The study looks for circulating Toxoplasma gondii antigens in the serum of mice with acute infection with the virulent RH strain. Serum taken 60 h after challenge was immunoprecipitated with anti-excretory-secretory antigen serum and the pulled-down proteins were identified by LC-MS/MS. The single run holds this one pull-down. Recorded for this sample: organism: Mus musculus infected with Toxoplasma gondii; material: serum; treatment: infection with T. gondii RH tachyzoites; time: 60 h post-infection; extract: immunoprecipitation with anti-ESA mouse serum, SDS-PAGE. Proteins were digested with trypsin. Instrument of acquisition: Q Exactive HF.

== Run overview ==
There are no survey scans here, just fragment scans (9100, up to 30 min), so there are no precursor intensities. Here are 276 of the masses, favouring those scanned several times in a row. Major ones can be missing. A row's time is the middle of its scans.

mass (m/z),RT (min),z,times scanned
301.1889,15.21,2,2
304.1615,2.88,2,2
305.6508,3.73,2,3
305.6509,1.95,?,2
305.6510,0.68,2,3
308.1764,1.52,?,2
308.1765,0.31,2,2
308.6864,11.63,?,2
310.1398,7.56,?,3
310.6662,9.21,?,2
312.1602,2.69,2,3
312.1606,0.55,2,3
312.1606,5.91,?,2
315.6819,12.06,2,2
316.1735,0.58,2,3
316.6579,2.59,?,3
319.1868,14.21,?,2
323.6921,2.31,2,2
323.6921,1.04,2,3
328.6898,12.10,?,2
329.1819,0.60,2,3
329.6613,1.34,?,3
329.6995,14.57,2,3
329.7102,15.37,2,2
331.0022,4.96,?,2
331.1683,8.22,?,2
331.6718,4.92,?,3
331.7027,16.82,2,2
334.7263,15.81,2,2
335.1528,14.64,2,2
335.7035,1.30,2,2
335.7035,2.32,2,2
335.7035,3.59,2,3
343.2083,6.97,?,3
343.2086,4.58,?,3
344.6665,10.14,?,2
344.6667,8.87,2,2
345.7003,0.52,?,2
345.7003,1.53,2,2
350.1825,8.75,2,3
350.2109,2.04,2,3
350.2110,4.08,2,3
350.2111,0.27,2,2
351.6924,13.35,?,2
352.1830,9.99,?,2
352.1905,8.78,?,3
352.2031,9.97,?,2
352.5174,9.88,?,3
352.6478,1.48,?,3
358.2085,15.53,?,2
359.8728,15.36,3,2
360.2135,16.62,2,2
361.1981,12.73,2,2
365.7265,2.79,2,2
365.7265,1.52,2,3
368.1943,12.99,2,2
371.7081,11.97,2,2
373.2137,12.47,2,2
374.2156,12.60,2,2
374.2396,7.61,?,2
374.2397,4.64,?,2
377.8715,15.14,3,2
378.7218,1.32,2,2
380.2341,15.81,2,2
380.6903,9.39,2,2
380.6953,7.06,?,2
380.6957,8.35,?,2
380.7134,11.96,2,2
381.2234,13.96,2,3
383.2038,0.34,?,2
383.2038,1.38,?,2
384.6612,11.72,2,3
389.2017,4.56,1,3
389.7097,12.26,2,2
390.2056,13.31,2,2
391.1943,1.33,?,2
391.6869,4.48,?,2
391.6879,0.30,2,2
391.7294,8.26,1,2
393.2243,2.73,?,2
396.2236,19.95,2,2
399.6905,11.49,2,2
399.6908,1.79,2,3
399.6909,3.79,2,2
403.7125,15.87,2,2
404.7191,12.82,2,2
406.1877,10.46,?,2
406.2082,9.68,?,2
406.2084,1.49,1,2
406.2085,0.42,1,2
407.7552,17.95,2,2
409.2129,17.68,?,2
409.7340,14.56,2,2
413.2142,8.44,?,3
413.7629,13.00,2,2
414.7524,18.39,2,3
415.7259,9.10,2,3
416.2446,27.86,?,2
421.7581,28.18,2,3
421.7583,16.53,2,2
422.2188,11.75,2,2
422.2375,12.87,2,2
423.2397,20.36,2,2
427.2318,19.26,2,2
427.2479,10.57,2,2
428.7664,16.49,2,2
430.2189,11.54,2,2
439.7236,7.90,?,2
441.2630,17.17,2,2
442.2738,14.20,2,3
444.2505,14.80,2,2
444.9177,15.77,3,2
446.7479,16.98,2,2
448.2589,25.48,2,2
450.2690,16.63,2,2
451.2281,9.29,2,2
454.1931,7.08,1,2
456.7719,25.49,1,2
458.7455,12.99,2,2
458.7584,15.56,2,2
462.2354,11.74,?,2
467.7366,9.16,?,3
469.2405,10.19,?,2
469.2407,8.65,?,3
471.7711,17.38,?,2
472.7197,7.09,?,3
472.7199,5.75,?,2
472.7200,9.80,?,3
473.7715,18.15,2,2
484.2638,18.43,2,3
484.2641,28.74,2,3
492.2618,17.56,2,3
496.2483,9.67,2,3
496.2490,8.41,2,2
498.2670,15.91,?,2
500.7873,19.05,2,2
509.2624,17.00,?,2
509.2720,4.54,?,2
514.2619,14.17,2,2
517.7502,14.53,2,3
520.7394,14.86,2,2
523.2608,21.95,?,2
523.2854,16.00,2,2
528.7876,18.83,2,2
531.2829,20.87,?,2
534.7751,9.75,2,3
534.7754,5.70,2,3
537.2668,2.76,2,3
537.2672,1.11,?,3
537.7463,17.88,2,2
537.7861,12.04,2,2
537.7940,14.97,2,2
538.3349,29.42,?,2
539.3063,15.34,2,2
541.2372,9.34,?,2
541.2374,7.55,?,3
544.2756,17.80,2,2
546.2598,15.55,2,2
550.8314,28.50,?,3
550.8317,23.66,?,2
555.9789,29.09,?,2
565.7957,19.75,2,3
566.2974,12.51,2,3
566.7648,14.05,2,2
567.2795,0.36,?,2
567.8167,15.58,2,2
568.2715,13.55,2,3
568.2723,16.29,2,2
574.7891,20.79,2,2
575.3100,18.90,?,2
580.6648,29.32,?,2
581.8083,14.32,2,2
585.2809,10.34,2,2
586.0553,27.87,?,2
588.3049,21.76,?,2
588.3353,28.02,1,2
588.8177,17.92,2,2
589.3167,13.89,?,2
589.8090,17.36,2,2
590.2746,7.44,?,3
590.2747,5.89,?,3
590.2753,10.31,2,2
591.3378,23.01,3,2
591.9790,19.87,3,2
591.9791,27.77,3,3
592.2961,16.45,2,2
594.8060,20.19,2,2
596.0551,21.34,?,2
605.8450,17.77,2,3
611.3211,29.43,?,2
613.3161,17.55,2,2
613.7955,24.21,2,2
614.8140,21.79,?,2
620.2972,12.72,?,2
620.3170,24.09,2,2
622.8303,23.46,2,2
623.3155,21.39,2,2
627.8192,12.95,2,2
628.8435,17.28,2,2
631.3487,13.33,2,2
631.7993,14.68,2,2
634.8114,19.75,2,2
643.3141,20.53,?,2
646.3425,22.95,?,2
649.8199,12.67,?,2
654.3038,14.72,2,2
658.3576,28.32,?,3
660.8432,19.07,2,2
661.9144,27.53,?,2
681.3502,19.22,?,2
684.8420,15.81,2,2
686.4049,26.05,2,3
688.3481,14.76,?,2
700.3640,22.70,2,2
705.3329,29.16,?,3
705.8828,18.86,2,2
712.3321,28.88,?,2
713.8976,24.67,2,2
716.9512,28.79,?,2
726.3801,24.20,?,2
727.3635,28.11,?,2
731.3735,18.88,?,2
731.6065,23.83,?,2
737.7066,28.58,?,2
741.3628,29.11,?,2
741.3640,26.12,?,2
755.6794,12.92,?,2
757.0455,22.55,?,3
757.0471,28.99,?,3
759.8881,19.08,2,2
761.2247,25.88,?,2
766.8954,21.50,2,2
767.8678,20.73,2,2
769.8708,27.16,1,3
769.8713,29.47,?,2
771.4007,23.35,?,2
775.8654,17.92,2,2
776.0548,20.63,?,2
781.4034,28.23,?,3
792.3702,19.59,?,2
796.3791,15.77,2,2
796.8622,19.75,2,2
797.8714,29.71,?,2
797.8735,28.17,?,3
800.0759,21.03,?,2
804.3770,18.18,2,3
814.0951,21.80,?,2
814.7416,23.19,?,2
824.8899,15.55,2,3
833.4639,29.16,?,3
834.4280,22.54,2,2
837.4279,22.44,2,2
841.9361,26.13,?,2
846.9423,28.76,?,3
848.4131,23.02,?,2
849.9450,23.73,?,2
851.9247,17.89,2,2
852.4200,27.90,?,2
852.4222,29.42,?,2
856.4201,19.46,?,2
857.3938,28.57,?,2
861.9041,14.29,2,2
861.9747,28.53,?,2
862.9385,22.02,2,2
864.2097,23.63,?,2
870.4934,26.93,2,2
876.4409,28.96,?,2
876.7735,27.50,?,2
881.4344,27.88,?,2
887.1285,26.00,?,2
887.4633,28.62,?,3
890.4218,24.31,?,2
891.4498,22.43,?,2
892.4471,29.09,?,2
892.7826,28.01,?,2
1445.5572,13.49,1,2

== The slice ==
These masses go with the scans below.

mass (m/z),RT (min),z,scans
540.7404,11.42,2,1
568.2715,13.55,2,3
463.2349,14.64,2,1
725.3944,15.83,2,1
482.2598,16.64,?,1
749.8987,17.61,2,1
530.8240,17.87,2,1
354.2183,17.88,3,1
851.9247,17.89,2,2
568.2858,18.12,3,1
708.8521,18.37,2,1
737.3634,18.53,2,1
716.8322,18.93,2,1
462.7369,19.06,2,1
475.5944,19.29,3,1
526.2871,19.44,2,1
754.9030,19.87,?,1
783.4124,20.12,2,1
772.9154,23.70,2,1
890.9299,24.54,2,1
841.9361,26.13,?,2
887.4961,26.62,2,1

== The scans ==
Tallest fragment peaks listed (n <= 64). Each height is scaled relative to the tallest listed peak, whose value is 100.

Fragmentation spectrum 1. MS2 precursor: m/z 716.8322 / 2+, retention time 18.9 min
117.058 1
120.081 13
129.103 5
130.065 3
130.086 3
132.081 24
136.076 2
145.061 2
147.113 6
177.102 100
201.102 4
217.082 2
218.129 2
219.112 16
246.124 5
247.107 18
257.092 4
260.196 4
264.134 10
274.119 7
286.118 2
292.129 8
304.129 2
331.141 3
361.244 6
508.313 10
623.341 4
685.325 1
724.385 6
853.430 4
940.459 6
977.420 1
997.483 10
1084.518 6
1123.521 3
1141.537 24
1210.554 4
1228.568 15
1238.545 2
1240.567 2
Best hit: (+57.02)-FSGSGSETDFTLK (70%)
Labelled peaks: y1 147.11, y2 260.20, y3 361.24, y4 508.31, y5 623.34, y6 724.39, y7 853.43, y8 940.46, y9 997.48, y10 1084.52, y11 1141.54, y12 1228.57, b2 292.13, y1-18 129.10, y1-17 130.09, y11-18 1123.52, y12-18 1210.55, b2-18 274.12, b3-18 331.14, a1 177.10, a2 264.13, internal-SG 145.06, internal-SE 217.08, imm. F 120.08

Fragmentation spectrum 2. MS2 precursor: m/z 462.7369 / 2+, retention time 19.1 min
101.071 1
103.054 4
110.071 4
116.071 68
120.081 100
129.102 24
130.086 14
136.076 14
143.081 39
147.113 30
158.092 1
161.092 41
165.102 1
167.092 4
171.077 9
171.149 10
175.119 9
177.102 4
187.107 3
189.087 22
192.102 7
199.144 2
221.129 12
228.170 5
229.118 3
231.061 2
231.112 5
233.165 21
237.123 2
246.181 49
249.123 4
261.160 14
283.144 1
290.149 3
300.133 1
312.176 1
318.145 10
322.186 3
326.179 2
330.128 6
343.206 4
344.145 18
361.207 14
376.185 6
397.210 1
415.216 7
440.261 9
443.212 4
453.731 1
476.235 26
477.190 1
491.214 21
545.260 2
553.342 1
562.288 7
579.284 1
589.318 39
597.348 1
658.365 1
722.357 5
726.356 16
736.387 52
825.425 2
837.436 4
Best hit: STFLDDVK (99%)
Labelled peaks: y1 147.11, y2 246.18, y3 361.21, y4 476.24, y5 589.32, y6 736.39, y7 837.44, b2 189.09, y1-18 129.10, y1-17 130.09, y2-18 228.17, b2-18 171.08, b3-18 318.15, a2 161.09, precursor-18^2+ 453.73, internal-TF-28 221.13, internal-LD 229.12, internal-DD 231.06, internal-TF-18 231.11, internal-FL-28 233.17, internal-TF 249.12, internal-FL 261.16, internal-DDV 330.13, internal-LDD 344.15, internal-FLD 376.19, internal-LDDV 443.21, internal-FLDD 491.21, imm. F 120.08

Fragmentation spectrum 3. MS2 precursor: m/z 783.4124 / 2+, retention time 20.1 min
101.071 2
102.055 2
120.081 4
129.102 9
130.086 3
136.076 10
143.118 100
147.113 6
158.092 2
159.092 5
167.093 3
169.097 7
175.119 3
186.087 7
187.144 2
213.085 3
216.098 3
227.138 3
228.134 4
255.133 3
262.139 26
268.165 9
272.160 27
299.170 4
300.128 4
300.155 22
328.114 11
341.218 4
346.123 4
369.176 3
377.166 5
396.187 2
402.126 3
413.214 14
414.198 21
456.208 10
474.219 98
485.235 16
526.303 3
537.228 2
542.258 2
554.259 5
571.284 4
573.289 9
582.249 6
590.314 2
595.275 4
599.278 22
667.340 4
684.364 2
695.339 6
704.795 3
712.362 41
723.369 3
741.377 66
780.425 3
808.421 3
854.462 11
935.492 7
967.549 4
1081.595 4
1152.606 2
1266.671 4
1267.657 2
Best hit: (+57.02)-IENANLIPAVPDDK (55%); else IE(+57.02)NANLIPAVPDDK (20%)
The site of the modification is ambiguous.
Labelled peaks for the leading candidate: y1 147.11, y2 262.14, y3 377.17, y4 474.22, y5 573.29, y7 741.38, y8 854.46, y9 967.55, y10 1081.60, y12 1266.67, b2 300.16, b3 414.20, b4 485.24, b5 599.28, b6 712.36, y1-18 129.10, y1-17 130.09, y4-18 456.21, y7-18 723.37, b3-18 396.19, b5-17 582.25, b6-17 695.34, b7-17 808.42, a1 143.12, a2 272.16, a5 571.28, a6 684.36, internal-NA-28 158.09, internal-PA 169.10, internal-NA 186.09, internal-PD 213.09, internal-NL 228.13, internal-PAV 268.17, internal-ANL 299.17, internal-NAN 300.13, internal-PDD 328.11, internal-NLI 341.22, internal-NANL 413.21, internal-PAVPDD 595.28, imm. E 102.06

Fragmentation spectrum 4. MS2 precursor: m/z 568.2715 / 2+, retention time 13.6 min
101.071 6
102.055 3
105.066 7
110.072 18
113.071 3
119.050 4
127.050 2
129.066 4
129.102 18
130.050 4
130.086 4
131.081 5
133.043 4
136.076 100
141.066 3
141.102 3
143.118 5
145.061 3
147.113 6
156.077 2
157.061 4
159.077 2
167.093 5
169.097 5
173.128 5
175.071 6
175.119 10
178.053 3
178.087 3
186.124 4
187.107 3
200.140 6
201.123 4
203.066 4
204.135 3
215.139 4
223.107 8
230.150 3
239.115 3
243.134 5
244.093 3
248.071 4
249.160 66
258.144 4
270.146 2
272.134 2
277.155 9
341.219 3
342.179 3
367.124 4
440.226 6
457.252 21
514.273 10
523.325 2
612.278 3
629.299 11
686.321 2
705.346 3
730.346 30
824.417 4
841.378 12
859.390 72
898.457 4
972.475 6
Best hit: YIETD(+57.02)PANR (75%)
Labelled peaks: y1 175.12, y4 457.25, y5 629.30, y6 730.35, y7 859.39, y8 972.48, b2 277.16, y2-17 272.13, y4-17 440.23, y5-17 612.28, y7-18 841.38, a2 249.16, internal-PA-28 141.10, internal-PA 169.10, internal-IE-28 215.14, internal-IE 243.13, imm. E 102.06, imm. Y 136.08

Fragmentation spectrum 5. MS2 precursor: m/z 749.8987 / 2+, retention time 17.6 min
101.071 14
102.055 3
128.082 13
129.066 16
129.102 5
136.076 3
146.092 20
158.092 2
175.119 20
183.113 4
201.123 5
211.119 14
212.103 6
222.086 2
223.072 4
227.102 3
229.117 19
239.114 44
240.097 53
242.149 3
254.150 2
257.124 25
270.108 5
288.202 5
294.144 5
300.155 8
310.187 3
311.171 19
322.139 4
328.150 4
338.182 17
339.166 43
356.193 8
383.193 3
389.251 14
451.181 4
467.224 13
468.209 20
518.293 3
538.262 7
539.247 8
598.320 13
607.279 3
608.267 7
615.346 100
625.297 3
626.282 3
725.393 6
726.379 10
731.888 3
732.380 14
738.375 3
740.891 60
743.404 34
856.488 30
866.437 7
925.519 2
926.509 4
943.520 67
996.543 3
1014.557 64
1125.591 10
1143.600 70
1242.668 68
Best hit: QQVEASLQPETLR (99%)
Labelled peaks: y1 175.12, y2 288.20, y3 389.25, y4 518.29, y5 615.35, y6 743.40, y7 856.49, y8 943.52, y9 1014.56, y10 1143.60, y11 1242.67, b2 257.12, b3 356.19, y1-17 158.09, y5-17 598.32, y6-18 725.39, y6-17 726.38, y9-18 996.54, y10-18 1125.59, b2-18 239.11, b2-17 240.10, b3-18 338.18, b3-17 339.17, b4-18 467.22, b4-17 468.21, b5-18 538.26, b5-17 539.25, b6-18 625.30, b6-17 626.28, b7-18 738.38, b8-18 866.44, a1 101.07, precursor-18^2+ 740.89, internal-SL-18 183.11, internal-SL 201.12, internal-PE 227.10, internal-VE 229.12, internal-LQ 242.15, internal-VEA 300.16, internal-PET 328.15, imm. E 102.06

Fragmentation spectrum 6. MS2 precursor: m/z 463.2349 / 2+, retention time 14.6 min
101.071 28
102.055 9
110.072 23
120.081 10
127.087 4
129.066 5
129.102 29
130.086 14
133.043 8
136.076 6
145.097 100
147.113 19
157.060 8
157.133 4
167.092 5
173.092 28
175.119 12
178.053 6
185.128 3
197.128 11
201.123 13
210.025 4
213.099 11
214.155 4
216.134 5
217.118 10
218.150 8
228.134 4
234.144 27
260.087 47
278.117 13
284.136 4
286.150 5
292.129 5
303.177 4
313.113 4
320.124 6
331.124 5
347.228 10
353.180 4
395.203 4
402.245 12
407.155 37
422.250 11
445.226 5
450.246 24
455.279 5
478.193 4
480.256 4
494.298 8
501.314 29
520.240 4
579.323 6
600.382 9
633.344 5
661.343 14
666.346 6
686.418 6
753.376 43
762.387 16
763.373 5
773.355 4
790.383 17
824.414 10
Best hit: TASD(+57.02)FISK (90%)
Labelled peaks: y1 147.11, y2 234.14, y3 347.23, y4 494.30, y5 666.35, y6 753.38, y7 824.41, b2 173.09, y1-18 129.10, y1-17 130.09, y2-18 216.13, y2-17 217.12, a2 145.10, internal-ASD(+57.02)-18 313.11, internal-ASD(+57.02) 331.12, internal-SD(+57.02)F 407.16, internal-ASD(+57.02)F 478.19, internal-SD(+57.02)FI 520.24, imm. F 120.08

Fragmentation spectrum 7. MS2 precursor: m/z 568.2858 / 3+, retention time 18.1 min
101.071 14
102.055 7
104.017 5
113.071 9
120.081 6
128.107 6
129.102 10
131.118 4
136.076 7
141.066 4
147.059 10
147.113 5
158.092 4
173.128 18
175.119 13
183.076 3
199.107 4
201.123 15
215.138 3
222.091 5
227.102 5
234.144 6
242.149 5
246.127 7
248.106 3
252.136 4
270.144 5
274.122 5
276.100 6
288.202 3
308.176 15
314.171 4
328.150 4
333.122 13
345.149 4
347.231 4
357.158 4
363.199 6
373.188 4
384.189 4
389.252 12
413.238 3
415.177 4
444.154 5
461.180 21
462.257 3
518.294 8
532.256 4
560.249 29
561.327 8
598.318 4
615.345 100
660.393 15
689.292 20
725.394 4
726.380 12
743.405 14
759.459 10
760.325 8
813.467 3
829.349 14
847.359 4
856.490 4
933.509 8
Against scan 5, the neutral mass is about 204.05 Da heavier. The peaks in common include scan 5's y1, y2, y3, y4, y5, y6 and y7. Moved by the same mass: scan 5's b2 to 461.18 (b3 here), b3 to 560.25 (b4 here).
Best hit: (+57.02)-M(+15.99)QQVEASLQPETLR (70%)
Labelled peaks: y1 175.12, y2 288.20, y3 389.25, y4 518.29, y5 615.35, y5^2+ 308.18, y6 743.41, y7 856.49, b2 333.12, b3 461.18, b4 560.25, b5 689.29, b6 760.33, b7 847.36, y1-17 158.09, y5-17 598.32, y6-18 725.39, y6-17 726.38, y6-18^2+ 363.20, b3-17 444.15, b7-18 829.35, a4 532.26, internal-SL-28 173.13, internal-PE-28 199.11, internal-SL 201.12, internal-TL 215.14, internal-PE 227.10, internal-LQ 242.15, internal-PET 328.15, imm. Q 101.07, imm. E 102.06

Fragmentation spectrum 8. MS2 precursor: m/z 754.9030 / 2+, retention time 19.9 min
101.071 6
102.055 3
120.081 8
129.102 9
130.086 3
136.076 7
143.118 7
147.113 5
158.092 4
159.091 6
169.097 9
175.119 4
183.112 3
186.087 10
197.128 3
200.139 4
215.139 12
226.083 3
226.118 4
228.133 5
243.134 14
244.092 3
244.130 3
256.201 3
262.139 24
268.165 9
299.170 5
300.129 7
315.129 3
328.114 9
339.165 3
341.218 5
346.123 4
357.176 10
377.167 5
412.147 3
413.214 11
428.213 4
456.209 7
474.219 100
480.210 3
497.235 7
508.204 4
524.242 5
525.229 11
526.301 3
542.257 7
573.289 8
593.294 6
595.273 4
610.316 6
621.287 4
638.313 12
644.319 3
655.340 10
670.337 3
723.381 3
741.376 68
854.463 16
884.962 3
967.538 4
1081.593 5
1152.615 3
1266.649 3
Best hit: IENANLIPAVPDDK (99%)
Labelled peaks: y1 147.11, y2 262.14, y3 377.17, y4 474.22, y5 573.29, y6 644.32, y7 741.38, y8 854.46, y9 967.54, y10 1081.59, y11 1152.62, b2 243.13, b3 357.18, b4 428.21, b5 542.26, b6 655.34, y1-18 129.10, y1-17 130.09, y2-18 244.13, y4-18 456.21, b3-18 339.17, b5-18 524.24, b5-17 525.23, b6-17 638.31, a2 215.14, internal-NA-28 158.09, internal-PA 169.10, internal-NA 186.09, internal-VP 197.13, internal-NL-28 200.14, internal-EN-18 226.08, internal-NL 228.13, internal-EN 244.09, internal-PAV 268.17, internal-ANL 299.17, internal-NAN 300.13, internal-ENA 315.13, internal-PDD 328.11, internal-NLI 341.22, internal-NANL 413.21, internal-PAVPDD 595.27, imm. E 102.06

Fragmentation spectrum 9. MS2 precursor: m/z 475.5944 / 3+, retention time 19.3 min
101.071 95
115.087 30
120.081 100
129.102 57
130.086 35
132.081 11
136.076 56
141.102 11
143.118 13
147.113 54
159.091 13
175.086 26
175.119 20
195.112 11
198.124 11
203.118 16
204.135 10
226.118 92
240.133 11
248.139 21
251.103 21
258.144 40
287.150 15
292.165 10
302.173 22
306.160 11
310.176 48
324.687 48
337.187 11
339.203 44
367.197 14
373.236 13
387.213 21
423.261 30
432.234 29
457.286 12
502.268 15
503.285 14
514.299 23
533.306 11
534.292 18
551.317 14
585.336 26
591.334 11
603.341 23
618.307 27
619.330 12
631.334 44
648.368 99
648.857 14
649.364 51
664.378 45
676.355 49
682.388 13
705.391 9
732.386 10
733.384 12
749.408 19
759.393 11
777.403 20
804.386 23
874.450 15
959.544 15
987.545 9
Best hit: (+57.02)-AFRPFTPQIYK (85%)
Labelled peaks: y1 147.11, y2 310.18, y3 423.26, y4 551.32, y5 648.37, y5^2+ 324.69, y10^2+ 648.86, b3 432.23, b5 676.36, b6 777.40, b7 874.45, y1-18 129.10, y1-17 130.09, y2-18 292.17, y4-18 533.31, y4-17 534.29, y6-17 732.39, b6-18 759.39, a1 101.07, a2 248.14, a6 749.41, internal-PQ-28 198.12, internal-PQ 226.12, internal-PQI 339.20, internal-PQIY 502.27, imm. F 120.08, imm. Y 136.08

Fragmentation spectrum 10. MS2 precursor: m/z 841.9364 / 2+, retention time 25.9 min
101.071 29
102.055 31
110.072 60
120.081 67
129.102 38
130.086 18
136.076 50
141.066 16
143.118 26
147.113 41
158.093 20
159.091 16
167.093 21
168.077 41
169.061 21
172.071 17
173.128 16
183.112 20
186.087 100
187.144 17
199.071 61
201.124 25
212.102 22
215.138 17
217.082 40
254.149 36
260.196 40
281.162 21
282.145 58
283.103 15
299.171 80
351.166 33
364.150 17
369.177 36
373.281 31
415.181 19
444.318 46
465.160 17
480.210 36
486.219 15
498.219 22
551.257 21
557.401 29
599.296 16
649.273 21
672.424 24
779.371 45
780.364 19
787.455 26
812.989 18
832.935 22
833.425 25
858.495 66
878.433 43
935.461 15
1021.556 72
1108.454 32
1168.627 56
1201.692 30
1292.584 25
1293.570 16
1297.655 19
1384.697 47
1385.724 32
Best hit: QGISEFYADDIALLK (99%)
Labelled peaks: y1 147.11, y2 260.20, y3 373.28, y4 444.32, y5 557.40, y6 672.42, y7 787.46, y8 858.50, y9 1021.56, y10 1168.63, y11 1297.66, y12 1384.70, b2 186.09, b3 299.17, y1-18 129.10, y1-17 130.09, b2-18 168.08, b2-17 169.06, b3-18 281.16, b3-17 282.15, b4-17 369.18, b5-17 498.22, b10-18 1108.45, b12-18 1292.58, b12-17 1293.57, a1 101.07, a2 158.09, precursor-18^2+ 832.94, precursor-17^2+ 833.43, internal-IS-28 173.13, internal-IS-18 183.11, internal-SE-18 199.07, internal-IS 201.12, internal-SE 217.08, internal-SEF 364.15, internal-ADDI 415.18, internal-YADD 465.16, imm. E 102.06, imm. F 120.08, imm. Y 136.08

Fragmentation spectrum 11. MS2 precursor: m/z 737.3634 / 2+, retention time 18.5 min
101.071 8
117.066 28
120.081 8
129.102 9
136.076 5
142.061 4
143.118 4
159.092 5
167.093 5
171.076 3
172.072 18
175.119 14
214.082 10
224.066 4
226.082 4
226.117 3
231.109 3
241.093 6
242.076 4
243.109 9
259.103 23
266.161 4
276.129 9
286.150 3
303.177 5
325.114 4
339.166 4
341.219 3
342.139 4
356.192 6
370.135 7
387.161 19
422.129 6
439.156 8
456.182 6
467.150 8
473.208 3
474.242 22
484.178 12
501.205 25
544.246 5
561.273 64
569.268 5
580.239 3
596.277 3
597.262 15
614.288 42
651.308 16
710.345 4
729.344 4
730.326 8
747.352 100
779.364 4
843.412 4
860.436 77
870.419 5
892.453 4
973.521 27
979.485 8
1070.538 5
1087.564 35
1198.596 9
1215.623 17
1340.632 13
Best hit: (+57.02)-SNQNLLWSGNQR (65%)
Labelled peaks: y1 175.12, y2 303.18, y4 474.24, y5 561.27, y6 747.35, y7 860.44, y8 973.52, y9 1087.56, y10 1215.62, b2 259.10, b3 387.16, b4 501.21, b5 614.29, y2-17 286.15, y5-17 544.25, y6-18 729.34, y6-17 730.33, y7-17 843.41, y9-17 1070.54, y10-17 1198.60, b2-18 241.09, b2-17 242.08, b3-17 370.14, b4-17 484.18, b5-18 596.28, b5-17 597.26, b6-17 710.35, a1 117.07, a2 231.11, a4 473.21, internal-GN 172.07, internal-NQ 243.11, internal-NLL 341.22, internal-QNL 356.19, imm. Q 101.07, imm. W 159.09

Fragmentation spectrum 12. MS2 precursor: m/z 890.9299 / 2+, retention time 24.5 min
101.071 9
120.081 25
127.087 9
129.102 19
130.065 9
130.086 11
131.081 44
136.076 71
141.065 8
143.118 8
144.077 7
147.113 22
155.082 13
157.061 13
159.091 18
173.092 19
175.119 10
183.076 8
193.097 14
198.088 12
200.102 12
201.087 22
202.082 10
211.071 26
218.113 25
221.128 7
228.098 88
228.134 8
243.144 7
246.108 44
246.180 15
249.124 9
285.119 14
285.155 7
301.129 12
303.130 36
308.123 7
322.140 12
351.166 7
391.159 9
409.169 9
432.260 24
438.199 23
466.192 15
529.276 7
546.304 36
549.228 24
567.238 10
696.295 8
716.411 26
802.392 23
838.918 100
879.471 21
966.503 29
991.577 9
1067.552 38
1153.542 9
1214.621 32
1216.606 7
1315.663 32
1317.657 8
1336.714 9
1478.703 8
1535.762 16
Best hit: (+57.02)-TSGYTFTSYGINWVK (70%)
Labelled peaks: y1 147.11, y2 246.18, y3 432.26, y4 546.30, y6 716.41, y7 879.47, y8 966.50, y9 1067.55, y10 1214.62, y11 1315.66, y13 1535.76, b2 246.11, b3 303.13, b4 466.19, b5 567.24, y1-18 129.10, y1-17 130.09, y4-17 529.28, b2-18 228.10, b3-18 285.12, b5-18 549.23, b6-18 696.30, a1 131.08, a2 218.11, a4 438.20, internal-TF-28 221.13, internal-IN 228.13, internal-TF 249.12, internal-GIN 285.16, internal-NW 301.13, internal-SGY 308.12, internal-GYT 322.14, internal-SGYT 409.17, imm. F 120.08, imm. Y 136.08, imm. W 159.09

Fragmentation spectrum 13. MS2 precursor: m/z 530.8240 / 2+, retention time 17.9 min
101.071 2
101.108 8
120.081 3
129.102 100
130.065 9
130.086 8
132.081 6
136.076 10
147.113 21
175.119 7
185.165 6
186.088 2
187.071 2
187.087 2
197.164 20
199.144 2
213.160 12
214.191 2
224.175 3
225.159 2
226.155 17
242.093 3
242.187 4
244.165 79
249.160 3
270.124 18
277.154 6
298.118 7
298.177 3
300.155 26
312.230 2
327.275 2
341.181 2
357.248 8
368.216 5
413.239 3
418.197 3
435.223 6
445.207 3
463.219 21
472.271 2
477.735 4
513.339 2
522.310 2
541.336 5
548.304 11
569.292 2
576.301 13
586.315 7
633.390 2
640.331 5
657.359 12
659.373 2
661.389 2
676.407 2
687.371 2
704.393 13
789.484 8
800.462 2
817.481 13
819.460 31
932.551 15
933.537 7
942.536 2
Best hit: KIGELYLPK (99%)
Labelled peaks: y1 147.11, y2 244.17, y3 357.25, y5 633.39, y7 819.46, y8 932.55, b2 242.19, b5 541.34, b6 704.39, b7 817.48, y1-18 129.10, y1-17 130.09, y2-18 226.16, b2-18 224.18, b2-17 225.16, b6-17 687.37, b7-17 800.46, a1 101.11, a2 214.19, a5 513.34, a6 676.41, a7 789.48, precursor-17^2+ 522.31, internal-IGE 300.16, internal-IGEL 413.24, internal-GELY 463.22, imm. Y 136.08

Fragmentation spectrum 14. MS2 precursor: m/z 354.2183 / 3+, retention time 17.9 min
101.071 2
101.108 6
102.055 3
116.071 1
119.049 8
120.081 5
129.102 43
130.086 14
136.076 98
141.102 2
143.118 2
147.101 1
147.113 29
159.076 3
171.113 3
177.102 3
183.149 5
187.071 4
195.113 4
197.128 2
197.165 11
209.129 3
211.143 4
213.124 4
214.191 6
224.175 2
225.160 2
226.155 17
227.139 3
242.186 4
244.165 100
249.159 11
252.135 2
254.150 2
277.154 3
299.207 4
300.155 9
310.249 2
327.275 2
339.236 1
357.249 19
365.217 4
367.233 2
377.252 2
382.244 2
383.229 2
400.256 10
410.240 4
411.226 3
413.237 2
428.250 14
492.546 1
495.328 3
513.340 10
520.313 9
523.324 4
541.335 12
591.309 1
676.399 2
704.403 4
The same neutral mass as scan 13, at another charge and at about the same time. Shared peaks include scan 13's b2, b5, b6, y1, y2 and y3.
Best hit: KIGELYLPK (99%)
Labelled peaks: y1 147.11, y2 244.17, y3 357.25, y4 520.31, b2 242.19, b3 299.21, b4 428.25, b5 541.34, b6 704.40, y1-18 129.10, y1-17 130.09, y2-18 226.16, y2-17 227.14, y3-18 339.24, b2-18 224.18, b2-17 225.16, b3-18^2+ 141.10, b4-17 411.23, b5-18 523.32, a1 101.11, a2 214.19, a4 400.26, a5 513.34, a6 676.40, internal-IG-28 143.12, internal-GE-28 159.08, internal-IG 171.11, internal-LP-28 183.15, internal-GE 187.07, internal-LP 211.14, internal-LY-28 249.16, internal-LY 277.15, internal-IGE 300.16, internal-IGEL 413.24, imm. E 102.06, imm. Y 136.08

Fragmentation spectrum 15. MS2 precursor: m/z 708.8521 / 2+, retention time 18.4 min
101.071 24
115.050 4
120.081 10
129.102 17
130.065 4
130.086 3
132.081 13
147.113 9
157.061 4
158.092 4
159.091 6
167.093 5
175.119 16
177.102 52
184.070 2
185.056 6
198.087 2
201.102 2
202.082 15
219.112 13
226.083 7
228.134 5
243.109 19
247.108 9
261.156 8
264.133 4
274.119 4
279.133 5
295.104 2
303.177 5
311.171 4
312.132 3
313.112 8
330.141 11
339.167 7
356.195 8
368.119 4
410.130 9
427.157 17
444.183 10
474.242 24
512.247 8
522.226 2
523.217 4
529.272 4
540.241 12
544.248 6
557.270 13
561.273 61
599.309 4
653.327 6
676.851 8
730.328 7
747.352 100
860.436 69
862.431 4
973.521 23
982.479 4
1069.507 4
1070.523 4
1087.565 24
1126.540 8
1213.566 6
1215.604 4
Best hit: SNQNLLWSGNQR (99%)
Labelled peaks: y1 175.12, y2 303.18, y4 474.24, y5 561.27, y6 747.35, y7 860.44, y8 973.52, y9 1087.57, b2 202.08, b3 330.14, b4 444.18, b5 557.27, y1-17 158.09, y5-17 544.25, y6-17 730.33, y10-18^2+ 599.31, b2-18 184.07, b2-17 185.06, b3-18 312.13, b3-17 313.11, b4-17 427.16, b5-17 540.24, b6-17 653.33, b9-18 982.48, a5 529.27, internal-NL 228.13, internal-NQ 243.11, internal-WS 274.12, internal-QNL 356.20, imm. Q 101.07, imm. W 159.09

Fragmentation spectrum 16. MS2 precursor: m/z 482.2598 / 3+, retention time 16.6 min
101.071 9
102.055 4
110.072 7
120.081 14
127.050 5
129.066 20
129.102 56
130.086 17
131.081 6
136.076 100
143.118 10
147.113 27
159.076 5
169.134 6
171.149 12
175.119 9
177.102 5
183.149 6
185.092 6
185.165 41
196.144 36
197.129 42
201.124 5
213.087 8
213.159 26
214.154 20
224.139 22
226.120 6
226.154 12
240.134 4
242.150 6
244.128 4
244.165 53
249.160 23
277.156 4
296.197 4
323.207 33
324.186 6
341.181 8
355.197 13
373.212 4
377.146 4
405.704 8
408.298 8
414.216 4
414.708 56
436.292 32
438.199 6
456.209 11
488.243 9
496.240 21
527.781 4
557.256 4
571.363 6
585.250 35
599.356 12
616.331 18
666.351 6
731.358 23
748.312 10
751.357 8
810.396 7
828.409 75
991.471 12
Best hit: QIVLYPDKDEPK (99%)
Labelled peaks: y1 147.11, y2 244.17, y3 373.21, y5 616.33, y6 731.36, y7 828.41, y7^2+ 414.71, y8 991.47, y8^2+ 496.24, b2 242.15, y1-18 129.10, y1-17 130.09, y2-18 226.15, y3-18 355.20, y7-18 810.40, y7-18^2+ 405.70, b2-18 224.14, b3-18 323.21, b4-18 436.29, b5-18 599.36, b9-18^2+ 527.78, a1 101.07, a2 214.15, internal-PD-28 185.09, internal-IV-28 185.17, internal-PD 213.09, internal-IV 213.16, internal-DK 244.13, internal-LY-28 249.16, internal-LY 277.16, internal-PDK 341.18, internal-PDKD 456.21, internal-PDKDE 585.25, imm. E 102.06, imm. Y 136.08

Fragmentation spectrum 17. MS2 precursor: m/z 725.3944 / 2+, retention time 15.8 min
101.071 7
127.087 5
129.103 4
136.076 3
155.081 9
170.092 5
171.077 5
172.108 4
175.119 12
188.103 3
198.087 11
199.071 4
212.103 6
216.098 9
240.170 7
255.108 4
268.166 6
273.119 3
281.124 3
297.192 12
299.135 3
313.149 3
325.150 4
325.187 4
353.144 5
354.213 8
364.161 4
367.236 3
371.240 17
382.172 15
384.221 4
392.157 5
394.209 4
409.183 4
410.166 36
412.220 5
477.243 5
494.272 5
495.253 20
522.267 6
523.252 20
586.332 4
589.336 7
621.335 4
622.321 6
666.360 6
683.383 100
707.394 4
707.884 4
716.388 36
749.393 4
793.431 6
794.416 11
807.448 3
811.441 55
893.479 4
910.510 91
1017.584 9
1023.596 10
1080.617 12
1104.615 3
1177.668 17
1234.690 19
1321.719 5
Best hit: QSGPGIVQPSQPVR (99%)
Labelled peaks: y1 175.12, y3 371.24, y5 586.33, y6 683.38, y7 811.44, y8 910.51, y9 1023.60, y10 1080.62, y11 1177.67, y11^2+ 589.34, y12 1234.69, y13 1321.72, b2 216.10, b3 273.12, y3-17 354.21, y6-17 666.36, y7-18 793.43, y7-17 794.42, y8-17 893.48, b2-18 198.09, b2-17 199.07, b3-18 255.11, b4-17 353.14, b5-18 409.18, b5-17 410.17, b6-18 522.27, b6-17 523.25, b7-18 621.34, b7-17 622.32, b8-18 749.39, a1 101.07, a2 188.10, precursor-18^2+ 716.39, internal-GP-28 127.09, internal-GP 155.08, internal-GPG 212.10, internal-PGI 268.17, internal-SGPG 299.14, internal-QPS 313.15, internal-VQP 325.19, internal-PGIV 367.24, internal-VQPS 412.22

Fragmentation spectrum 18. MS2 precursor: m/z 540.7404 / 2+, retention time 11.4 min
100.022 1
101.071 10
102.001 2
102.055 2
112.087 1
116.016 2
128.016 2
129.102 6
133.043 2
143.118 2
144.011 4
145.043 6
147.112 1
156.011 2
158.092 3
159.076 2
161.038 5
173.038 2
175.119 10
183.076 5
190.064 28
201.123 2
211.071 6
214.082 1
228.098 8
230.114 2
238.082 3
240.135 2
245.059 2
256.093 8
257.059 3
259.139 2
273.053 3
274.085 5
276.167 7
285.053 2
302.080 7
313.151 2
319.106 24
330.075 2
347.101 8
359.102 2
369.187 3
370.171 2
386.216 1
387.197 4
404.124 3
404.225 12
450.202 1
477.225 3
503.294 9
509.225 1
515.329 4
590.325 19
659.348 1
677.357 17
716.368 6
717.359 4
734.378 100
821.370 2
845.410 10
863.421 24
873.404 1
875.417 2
Best hit: (+57.02)-C(+57.02)EGSSVQTR (70%)
Labelled peaks: y1 175.12, y2 276.17, y3 404.23, y4 503.29, y5 590.33, y6 677.36, y7 734.38, y8 863.42, b2 347.10, b3 404.12, y1-17 158.09, y2-17 259.14, y3-18 386.22, y3-17 387.20, y6-18 659.35, y7-18 716.37, y7-17 717.36, y8-18 845.41, a1 190.06, a2 319.11, internal-QT 230.11, imm. Q 101.07, imm. E 102.06, imm. R-17 112.09, imm. C(cam) 133.04

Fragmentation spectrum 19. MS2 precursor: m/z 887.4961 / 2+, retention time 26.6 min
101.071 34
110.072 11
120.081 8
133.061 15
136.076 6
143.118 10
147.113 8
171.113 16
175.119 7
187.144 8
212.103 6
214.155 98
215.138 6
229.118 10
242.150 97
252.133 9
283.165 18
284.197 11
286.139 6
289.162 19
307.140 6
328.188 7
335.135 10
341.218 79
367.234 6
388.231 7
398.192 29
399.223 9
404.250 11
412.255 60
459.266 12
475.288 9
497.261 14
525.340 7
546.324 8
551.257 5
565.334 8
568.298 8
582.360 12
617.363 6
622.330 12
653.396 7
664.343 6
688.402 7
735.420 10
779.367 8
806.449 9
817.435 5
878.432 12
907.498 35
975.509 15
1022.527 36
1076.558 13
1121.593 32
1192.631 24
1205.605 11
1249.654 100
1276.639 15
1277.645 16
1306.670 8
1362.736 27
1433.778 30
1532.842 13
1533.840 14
Best hit: (+57.02)-ALVALGAVDTALYAVGGR (70%)
Labelled peaks: y1 175.12, y3 289.16, y4 388.23, y5 459.27, y6 622.33, y7 735.42, y8 806.45, y9 907.50, y10 1022.53, y11 1121.59, y12 1192.63, y13 1249.65, y14 1362.74, y15 1433.78, y16 1532.84, b2 242.15, b3 341.22, b4 412.26, b5 525.34, b6 582.36, b7 653.40, a1 101.07, a2 214.16, internal-VA-28 143.12, internal-VA 171.11, internal-LVA 284.20, internal-AVD 286.14, imm. Y 136.08, y16 isotope 1533.84

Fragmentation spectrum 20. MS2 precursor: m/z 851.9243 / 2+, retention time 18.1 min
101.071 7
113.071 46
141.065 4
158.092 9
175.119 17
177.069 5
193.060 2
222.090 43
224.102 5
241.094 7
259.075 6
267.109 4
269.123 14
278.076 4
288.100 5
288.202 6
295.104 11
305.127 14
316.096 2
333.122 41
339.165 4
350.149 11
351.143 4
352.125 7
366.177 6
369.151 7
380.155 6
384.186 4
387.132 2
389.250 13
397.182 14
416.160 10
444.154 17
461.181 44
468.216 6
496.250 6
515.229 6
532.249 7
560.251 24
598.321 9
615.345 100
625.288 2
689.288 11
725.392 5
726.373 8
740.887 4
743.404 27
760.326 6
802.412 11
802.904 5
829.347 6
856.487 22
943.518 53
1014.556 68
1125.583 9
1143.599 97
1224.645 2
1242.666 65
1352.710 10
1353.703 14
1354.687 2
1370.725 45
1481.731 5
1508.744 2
Against scan 5, this peptide measures about 204.05 Da heavier. The peaks in common include that scan's y3, y5, y6, y7, y8, y9, y10 and y11. Shifted by that mass: that scan's b2 to 461.18 (b3 here), b3 to 560.25 (b4 here).
Best hit: (+57.02)-M(+15.99)QQVEASLQPETLR (60%)
Labelled peaks: y1 175.12, y2 288.20, y3 389.25, y5 615.35, y6 743.40, y7 856.49, y8 943.52, y9 1014.56, y10 1143.60, y11 1242.67, y12 1370.73, b2 333.12, b3 461.18, b4 560.25, b5 689.29, b6 760.33, y1-17 158.09, y5-17 598.32, y6-18 725.39, y6-17 726.37, y10-18 1125.58, y11-18 1224.65, y12-18 1352.71, y12-17 1353.70, y13-18^2+ 740.89, b2-64 269.12, b2-17 316.10, b3-64 397.18, b3-17 444.15, b4-64 496.25, b5-64 625.29, b7-18 829.35, a1 177.07, a2 305.13, imm. Q 101.07

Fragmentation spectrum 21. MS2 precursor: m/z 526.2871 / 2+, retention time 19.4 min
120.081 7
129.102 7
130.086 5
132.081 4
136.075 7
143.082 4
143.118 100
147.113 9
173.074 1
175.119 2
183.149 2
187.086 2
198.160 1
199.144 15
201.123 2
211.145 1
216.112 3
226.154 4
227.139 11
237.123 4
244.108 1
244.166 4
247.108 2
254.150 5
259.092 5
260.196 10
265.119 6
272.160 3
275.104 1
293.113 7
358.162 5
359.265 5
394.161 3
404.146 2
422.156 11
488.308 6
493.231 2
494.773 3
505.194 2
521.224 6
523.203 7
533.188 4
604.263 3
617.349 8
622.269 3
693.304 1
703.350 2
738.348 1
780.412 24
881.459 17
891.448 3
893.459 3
Best hit: (+57.02)-LTYEEVLK (85%)
Labelled peaks: y1 147.11, y2 260.20, y3 359.27, y4 488.31, y5 617.35, y6 780.41, y7 881.46, b2 272.16, b5 693.30, y1-18 129.10, y1-17 130.09, b2-18 254.15, a1 143.12, a2 244.17, internal-TY-28 237.12, internal-TY-18 247.11, internal-EE 259.09, internal-TY 265.12, internal-YE-18 275.10, internal-YE 293.11, internal-EEV 358.16, internal-TYE 394.16, internal-YEE-18 404.15, internal-YEE 422.16, internal-YEEV 521.22, internal-TYEE 523.20, imm. Y 136.08

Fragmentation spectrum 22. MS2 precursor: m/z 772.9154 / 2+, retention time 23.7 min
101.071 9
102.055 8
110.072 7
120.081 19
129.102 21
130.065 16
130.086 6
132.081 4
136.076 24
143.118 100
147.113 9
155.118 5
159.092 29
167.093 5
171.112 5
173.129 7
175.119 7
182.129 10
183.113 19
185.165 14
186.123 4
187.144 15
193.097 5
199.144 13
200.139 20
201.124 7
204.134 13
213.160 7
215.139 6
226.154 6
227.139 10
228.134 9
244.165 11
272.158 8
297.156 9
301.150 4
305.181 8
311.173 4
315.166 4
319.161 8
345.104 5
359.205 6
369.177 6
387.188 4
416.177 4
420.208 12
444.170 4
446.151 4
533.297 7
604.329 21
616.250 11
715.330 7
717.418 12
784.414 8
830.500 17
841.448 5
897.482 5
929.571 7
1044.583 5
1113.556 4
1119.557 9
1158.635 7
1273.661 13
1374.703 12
Best hit: (+57.02)-ITDNDVLIAIDSAK (85%)
Labelled peaks: y1 147.11, y3 305.18, y4 420.21, y5 533.30, y6 604.33, y7 717.42, y7^2+ 359.21, y8 830.50, y9 929.57, y10 1044.58, y11 1158.64, y12 1273.66, y13 1374.70, b1 171.11, b2 272.16, b3 387.19, b5 616.25, b6 715.33, y1-18 129.10, y1-17 130.09, y2-18 200.14, y2-17 201.12, b3-18 369.18, a1 143.12, a2 244.17, internal-VL-28 185.17, internal-VL 213.16, internal-DND 345.10, internal-DNDV 444.17, internal-TDND 446.15

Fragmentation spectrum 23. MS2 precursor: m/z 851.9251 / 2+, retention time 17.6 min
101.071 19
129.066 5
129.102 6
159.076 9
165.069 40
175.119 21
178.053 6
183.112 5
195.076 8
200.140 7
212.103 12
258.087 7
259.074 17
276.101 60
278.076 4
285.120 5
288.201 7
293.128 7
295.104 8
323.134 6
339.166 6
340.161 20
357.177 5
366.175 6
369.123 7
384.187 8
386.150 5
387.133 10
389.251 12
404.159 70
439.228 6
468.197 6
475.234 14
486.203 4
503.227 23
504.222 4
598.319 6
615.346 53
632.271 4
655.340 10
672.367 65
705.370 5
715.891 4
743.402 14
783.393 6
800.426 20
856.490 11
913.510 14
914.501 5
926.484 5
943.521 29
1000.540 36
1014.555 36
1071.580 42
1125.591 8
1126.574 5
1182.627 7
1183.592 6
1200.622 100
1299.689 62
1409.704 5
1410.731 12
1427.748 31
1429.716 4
Compared with scan 5, this peptide measures about 204.05 Da heavier. Recurring here: that scan's y1, y2 and y3.
Best hit: M(+15.99)QQVEASLQPE(+57.02)TLR (70%)
Labelled peaks: y1 175.12, y2 288.20, y3 389.25, y5 672.37, y6 800.43, y7 913.51, y8 1000.54, y9 1071.58, y10 1200.62, y11 1299.69, y12 1427.75, b2 276.10, b3 404.16, b4 503.23, b5 632.27, y5-17 655.34, y6-17 783.39, y10-17 1183.59, y12-17 1410.73, y12-18^2+ 705.37, b2-64 212.10, b2-18 258.09, b2-17 259.07, b3-64 340.16, b3-18 386.15, b3-17 387.13, b4-64 439.23, b4-17 486.20, a4 475.23, internal-AS 159.08, internal-QVE-18 339.17, internal-QVE 357.18, imm. Q 101.07

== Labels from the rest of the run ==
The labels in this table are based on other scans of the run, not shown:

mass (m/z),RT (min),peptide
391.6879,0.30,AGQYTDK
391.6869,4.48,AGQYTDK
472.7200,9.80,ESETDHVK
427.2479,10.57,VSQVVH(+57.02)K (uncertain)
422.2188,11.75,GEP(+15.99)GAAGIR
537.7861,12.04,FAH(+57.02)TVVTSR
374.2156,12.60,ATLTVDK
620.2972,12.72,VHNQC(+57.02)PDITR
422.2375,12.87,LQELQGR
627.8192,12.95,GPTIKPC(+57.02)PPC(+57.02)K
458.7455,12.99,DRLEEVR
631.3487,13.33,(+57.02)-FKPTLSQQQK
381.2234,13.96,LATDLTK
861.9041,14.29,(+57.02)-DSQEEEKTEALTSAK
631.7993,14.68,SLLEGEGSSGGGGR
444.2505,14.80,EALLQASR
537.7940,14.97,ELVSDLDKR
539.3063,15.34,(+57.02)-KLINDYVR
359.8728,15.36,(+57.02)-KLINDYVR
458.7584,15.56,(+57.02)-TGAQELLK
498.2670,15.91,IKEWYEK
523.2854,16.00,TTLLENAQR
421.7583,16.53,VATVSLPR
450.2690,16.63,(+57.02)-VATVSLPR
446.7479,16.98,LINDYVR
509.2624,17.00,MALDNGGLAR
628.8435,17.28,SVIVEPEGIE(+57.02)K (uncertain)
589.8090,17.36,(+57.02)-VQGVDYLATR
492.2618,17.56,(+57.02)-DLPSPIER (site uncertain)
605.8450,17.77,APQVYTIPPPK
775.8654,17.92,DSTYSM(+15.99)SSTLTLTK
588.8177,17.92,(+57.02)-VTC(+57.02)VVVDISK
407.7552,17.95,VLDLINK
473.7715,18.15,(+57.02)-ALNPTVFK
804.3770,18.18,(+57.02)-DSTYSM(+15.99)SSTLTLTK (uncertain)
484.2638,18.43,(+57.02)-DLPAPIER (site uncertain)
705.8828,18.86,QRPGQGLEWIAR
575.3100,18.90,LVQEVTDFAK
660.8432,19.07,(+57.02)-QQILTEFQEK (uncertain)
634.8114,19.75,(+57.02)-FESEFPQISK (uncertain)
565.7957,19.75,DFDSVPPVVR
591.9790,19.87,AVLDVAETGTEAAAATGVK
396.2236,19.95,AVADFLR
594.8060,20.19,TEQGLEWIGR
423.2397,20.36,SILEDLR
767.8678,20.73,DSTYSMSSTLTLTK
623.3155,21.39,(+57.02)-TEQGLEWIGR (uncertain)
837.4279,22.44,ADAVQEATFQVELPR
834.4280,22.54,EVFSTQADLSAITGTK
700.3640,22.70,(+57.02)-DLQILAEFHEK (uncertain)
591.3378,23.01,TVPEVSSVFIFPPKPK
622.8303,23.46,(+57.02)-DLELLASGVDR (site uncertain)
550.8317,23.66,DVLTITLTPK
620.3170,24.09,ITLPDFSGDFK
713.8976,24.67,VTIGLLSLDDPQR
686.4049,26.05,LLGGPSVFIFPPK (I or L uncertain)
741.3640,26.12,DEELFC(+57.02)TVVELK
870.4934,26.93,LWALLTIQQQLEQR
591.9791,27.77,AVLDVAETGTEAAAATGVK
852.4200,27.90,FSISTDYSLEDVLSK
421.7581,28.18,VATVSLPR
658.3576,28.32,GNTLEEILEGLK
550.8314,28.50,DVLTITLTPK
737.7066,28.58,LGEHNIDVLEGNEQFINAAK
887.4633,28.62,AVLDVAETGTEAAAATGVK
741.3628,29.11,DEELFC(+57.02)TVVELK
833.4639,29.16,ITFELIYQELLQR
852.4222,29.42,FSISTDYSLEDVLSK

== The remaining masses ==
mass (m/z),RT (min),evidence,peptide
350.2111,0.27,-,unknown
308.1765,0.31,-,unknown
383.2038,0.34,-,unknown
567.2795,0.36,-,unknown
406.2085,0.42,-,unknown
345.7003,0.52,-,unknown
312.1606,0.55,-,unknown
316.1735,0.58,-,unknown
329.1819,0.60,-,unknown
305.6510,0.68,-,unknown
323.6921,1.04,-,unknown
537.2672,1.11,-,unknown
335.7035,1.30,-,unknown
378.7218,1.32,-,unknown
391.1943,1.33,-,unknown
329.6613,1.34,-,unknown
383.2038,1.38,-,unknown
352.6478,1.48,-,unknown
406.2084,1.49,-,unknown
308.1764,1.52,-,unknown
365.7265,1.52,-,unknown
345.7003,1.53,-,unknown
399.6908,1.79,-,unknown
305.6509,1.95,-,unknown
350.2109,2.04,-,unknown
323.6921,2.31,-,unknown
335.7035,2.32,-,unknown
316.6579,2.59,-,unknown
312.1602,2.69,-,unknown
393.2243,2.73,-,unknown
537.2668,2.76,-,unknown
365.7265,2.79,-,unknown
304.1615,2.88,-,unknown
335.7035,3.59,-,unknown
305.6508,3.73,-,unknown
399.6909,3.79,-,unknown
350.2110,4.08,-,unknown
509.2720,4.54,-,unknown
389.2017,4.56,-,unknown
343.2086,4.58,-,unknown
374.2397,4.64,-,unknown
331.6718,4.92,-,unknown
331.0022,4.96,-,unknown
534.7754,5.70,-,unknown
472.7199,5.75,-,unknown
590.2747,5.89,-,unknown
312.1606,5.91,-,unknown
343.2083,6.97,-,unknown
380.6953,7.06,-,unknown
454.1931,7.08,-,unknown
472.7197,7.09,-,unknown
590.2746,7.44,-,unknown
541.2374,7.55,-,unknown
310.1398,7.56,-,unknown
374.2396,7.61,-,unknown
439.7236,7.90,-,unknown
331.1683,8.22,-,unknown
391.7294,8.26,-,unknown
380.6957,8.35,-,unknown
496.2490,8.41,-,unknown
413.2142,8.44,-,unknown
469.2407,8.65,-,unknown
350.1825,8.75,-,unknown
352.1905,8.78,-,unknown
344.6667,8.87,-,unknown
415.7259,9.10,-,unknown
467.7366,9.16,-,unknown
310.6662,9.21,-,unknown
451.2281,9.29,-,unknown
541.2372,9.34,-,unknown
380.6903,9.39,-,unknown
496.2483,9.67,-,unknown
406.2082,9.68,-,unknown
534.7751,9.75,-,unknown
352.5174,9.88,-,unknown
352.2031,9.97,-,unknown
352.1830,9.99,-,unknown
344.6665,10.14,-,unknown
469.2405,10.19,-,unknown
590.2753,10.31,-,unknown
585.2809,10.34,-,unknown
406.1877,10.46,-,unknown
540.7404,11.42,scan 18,(+57.02)-C(+57.02)EGSSVQTR (uncertain)
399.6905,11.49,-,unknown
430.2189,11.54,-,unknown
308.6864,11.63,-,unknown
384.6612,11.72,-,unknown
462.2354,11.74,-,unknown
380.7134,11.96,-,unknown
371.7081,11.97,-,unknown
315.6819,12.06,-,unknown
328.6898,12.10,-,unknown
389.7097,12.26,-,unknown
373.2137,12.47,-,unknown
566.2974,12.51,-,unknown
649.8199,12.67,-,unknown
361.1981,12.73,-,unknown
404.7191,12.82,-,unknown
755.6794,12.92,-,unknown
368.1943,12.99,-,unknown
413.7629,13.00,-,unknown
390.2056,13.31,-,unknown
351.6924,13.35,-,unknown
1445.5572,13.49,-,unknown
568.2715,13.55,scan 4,YIETD(+57.02)PANR (uncertain)
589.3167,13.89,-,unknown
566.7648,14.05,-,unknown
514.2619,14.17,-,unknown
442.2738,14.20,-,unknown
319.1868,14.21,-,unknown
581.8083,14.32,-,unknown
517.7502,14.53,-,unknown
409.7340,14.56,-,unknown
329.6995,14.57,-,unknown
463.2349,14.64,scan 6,TASD(+57.02)FISK
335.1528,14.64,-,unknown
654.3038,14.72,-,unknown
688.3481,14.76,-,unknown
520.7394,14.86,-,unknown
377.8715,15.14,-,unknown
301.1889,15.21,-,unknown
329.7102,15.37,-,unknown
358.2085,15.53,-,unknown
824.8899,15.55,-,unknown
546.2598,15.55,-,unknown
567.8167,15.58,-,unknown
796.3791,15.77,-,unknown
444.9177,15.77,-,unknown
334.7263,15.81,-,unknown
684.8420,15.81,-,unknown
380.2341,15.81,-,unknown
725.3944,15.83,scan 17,QSGPGIVQPSQPVR
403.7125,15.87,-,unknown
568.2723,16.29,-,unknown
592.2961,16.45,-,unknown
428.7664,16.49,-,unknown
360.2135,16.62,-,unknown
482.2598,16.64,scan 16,QIVLYPDKDEPK
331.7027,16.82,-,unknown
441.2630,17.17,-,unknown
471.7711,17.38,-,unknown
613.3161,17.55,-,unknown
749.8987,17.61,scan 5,QQVEASLQPETLR
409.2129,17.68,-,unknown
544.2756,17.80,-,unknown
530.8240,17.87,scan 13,KIGELYLPK
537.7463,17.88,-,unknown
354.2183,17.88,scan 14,KIGELYLPK
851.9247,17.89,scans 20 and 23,M(+15.99)QQVEASLQPE(+57.02)TLR (uncertain)
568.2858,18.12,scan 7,(+57.02)-M(+15.99)QQVEASLQPETLR (uncertain)
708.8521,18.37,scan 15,SNQNLLWSGNQR
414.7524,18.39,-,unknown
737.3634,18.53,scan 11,(+57.02)-SNQNLLWSGNQR (uncertain)
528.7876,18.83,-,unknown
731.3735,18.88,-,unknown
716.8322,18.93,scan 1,(+57.02)-FSGSGSETDFTLK (uncertain)
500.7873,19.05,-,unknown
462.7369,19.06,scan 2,STFLDDVK
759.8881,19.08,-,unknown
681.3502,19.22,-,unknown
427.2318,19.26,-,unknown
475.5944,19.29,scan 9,(+57.02)-AFRPFTPQIYK
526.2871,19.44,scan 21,(+57.02)-LTYEEVLK
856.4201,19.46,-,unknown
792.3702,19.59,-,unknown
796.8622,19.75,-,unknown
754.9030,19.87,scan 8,IENANLIPAVPDDK
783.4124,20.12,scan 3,(+57.02)-IENANLIPAVPDDK (uncertain)
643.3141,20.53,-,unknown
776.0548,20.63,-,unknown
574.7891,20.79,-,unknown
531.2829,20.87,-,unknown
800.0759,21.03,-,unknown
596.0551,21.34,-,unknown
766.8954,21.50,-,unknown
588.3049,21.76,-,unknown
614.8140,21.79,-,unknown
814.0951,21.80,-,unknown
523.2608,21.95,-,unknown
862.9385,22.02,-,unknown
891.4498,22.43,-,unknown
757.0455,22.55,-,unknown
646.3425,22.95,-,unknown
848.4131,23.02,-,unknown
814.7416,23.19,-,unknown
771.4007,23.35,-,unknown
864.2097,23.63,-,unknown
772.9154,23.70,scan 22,(+57.02)-ITDNDVLIAIDSAK
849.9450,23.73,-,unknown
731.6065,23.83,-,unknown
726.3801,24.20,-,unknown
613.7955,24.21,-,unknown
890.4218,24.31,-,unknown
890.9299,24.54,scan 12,(+57.02)-TSGYTFTSYGINWVK (uncertain)
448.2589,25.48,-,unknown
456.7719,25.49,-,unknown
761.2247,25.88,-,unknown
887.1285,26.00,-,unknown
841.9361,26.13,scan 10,QGISEFYADDIALLK
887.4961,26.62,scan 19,(+57.02)-ALVALGAVDTALYAVGGR (uncertain)
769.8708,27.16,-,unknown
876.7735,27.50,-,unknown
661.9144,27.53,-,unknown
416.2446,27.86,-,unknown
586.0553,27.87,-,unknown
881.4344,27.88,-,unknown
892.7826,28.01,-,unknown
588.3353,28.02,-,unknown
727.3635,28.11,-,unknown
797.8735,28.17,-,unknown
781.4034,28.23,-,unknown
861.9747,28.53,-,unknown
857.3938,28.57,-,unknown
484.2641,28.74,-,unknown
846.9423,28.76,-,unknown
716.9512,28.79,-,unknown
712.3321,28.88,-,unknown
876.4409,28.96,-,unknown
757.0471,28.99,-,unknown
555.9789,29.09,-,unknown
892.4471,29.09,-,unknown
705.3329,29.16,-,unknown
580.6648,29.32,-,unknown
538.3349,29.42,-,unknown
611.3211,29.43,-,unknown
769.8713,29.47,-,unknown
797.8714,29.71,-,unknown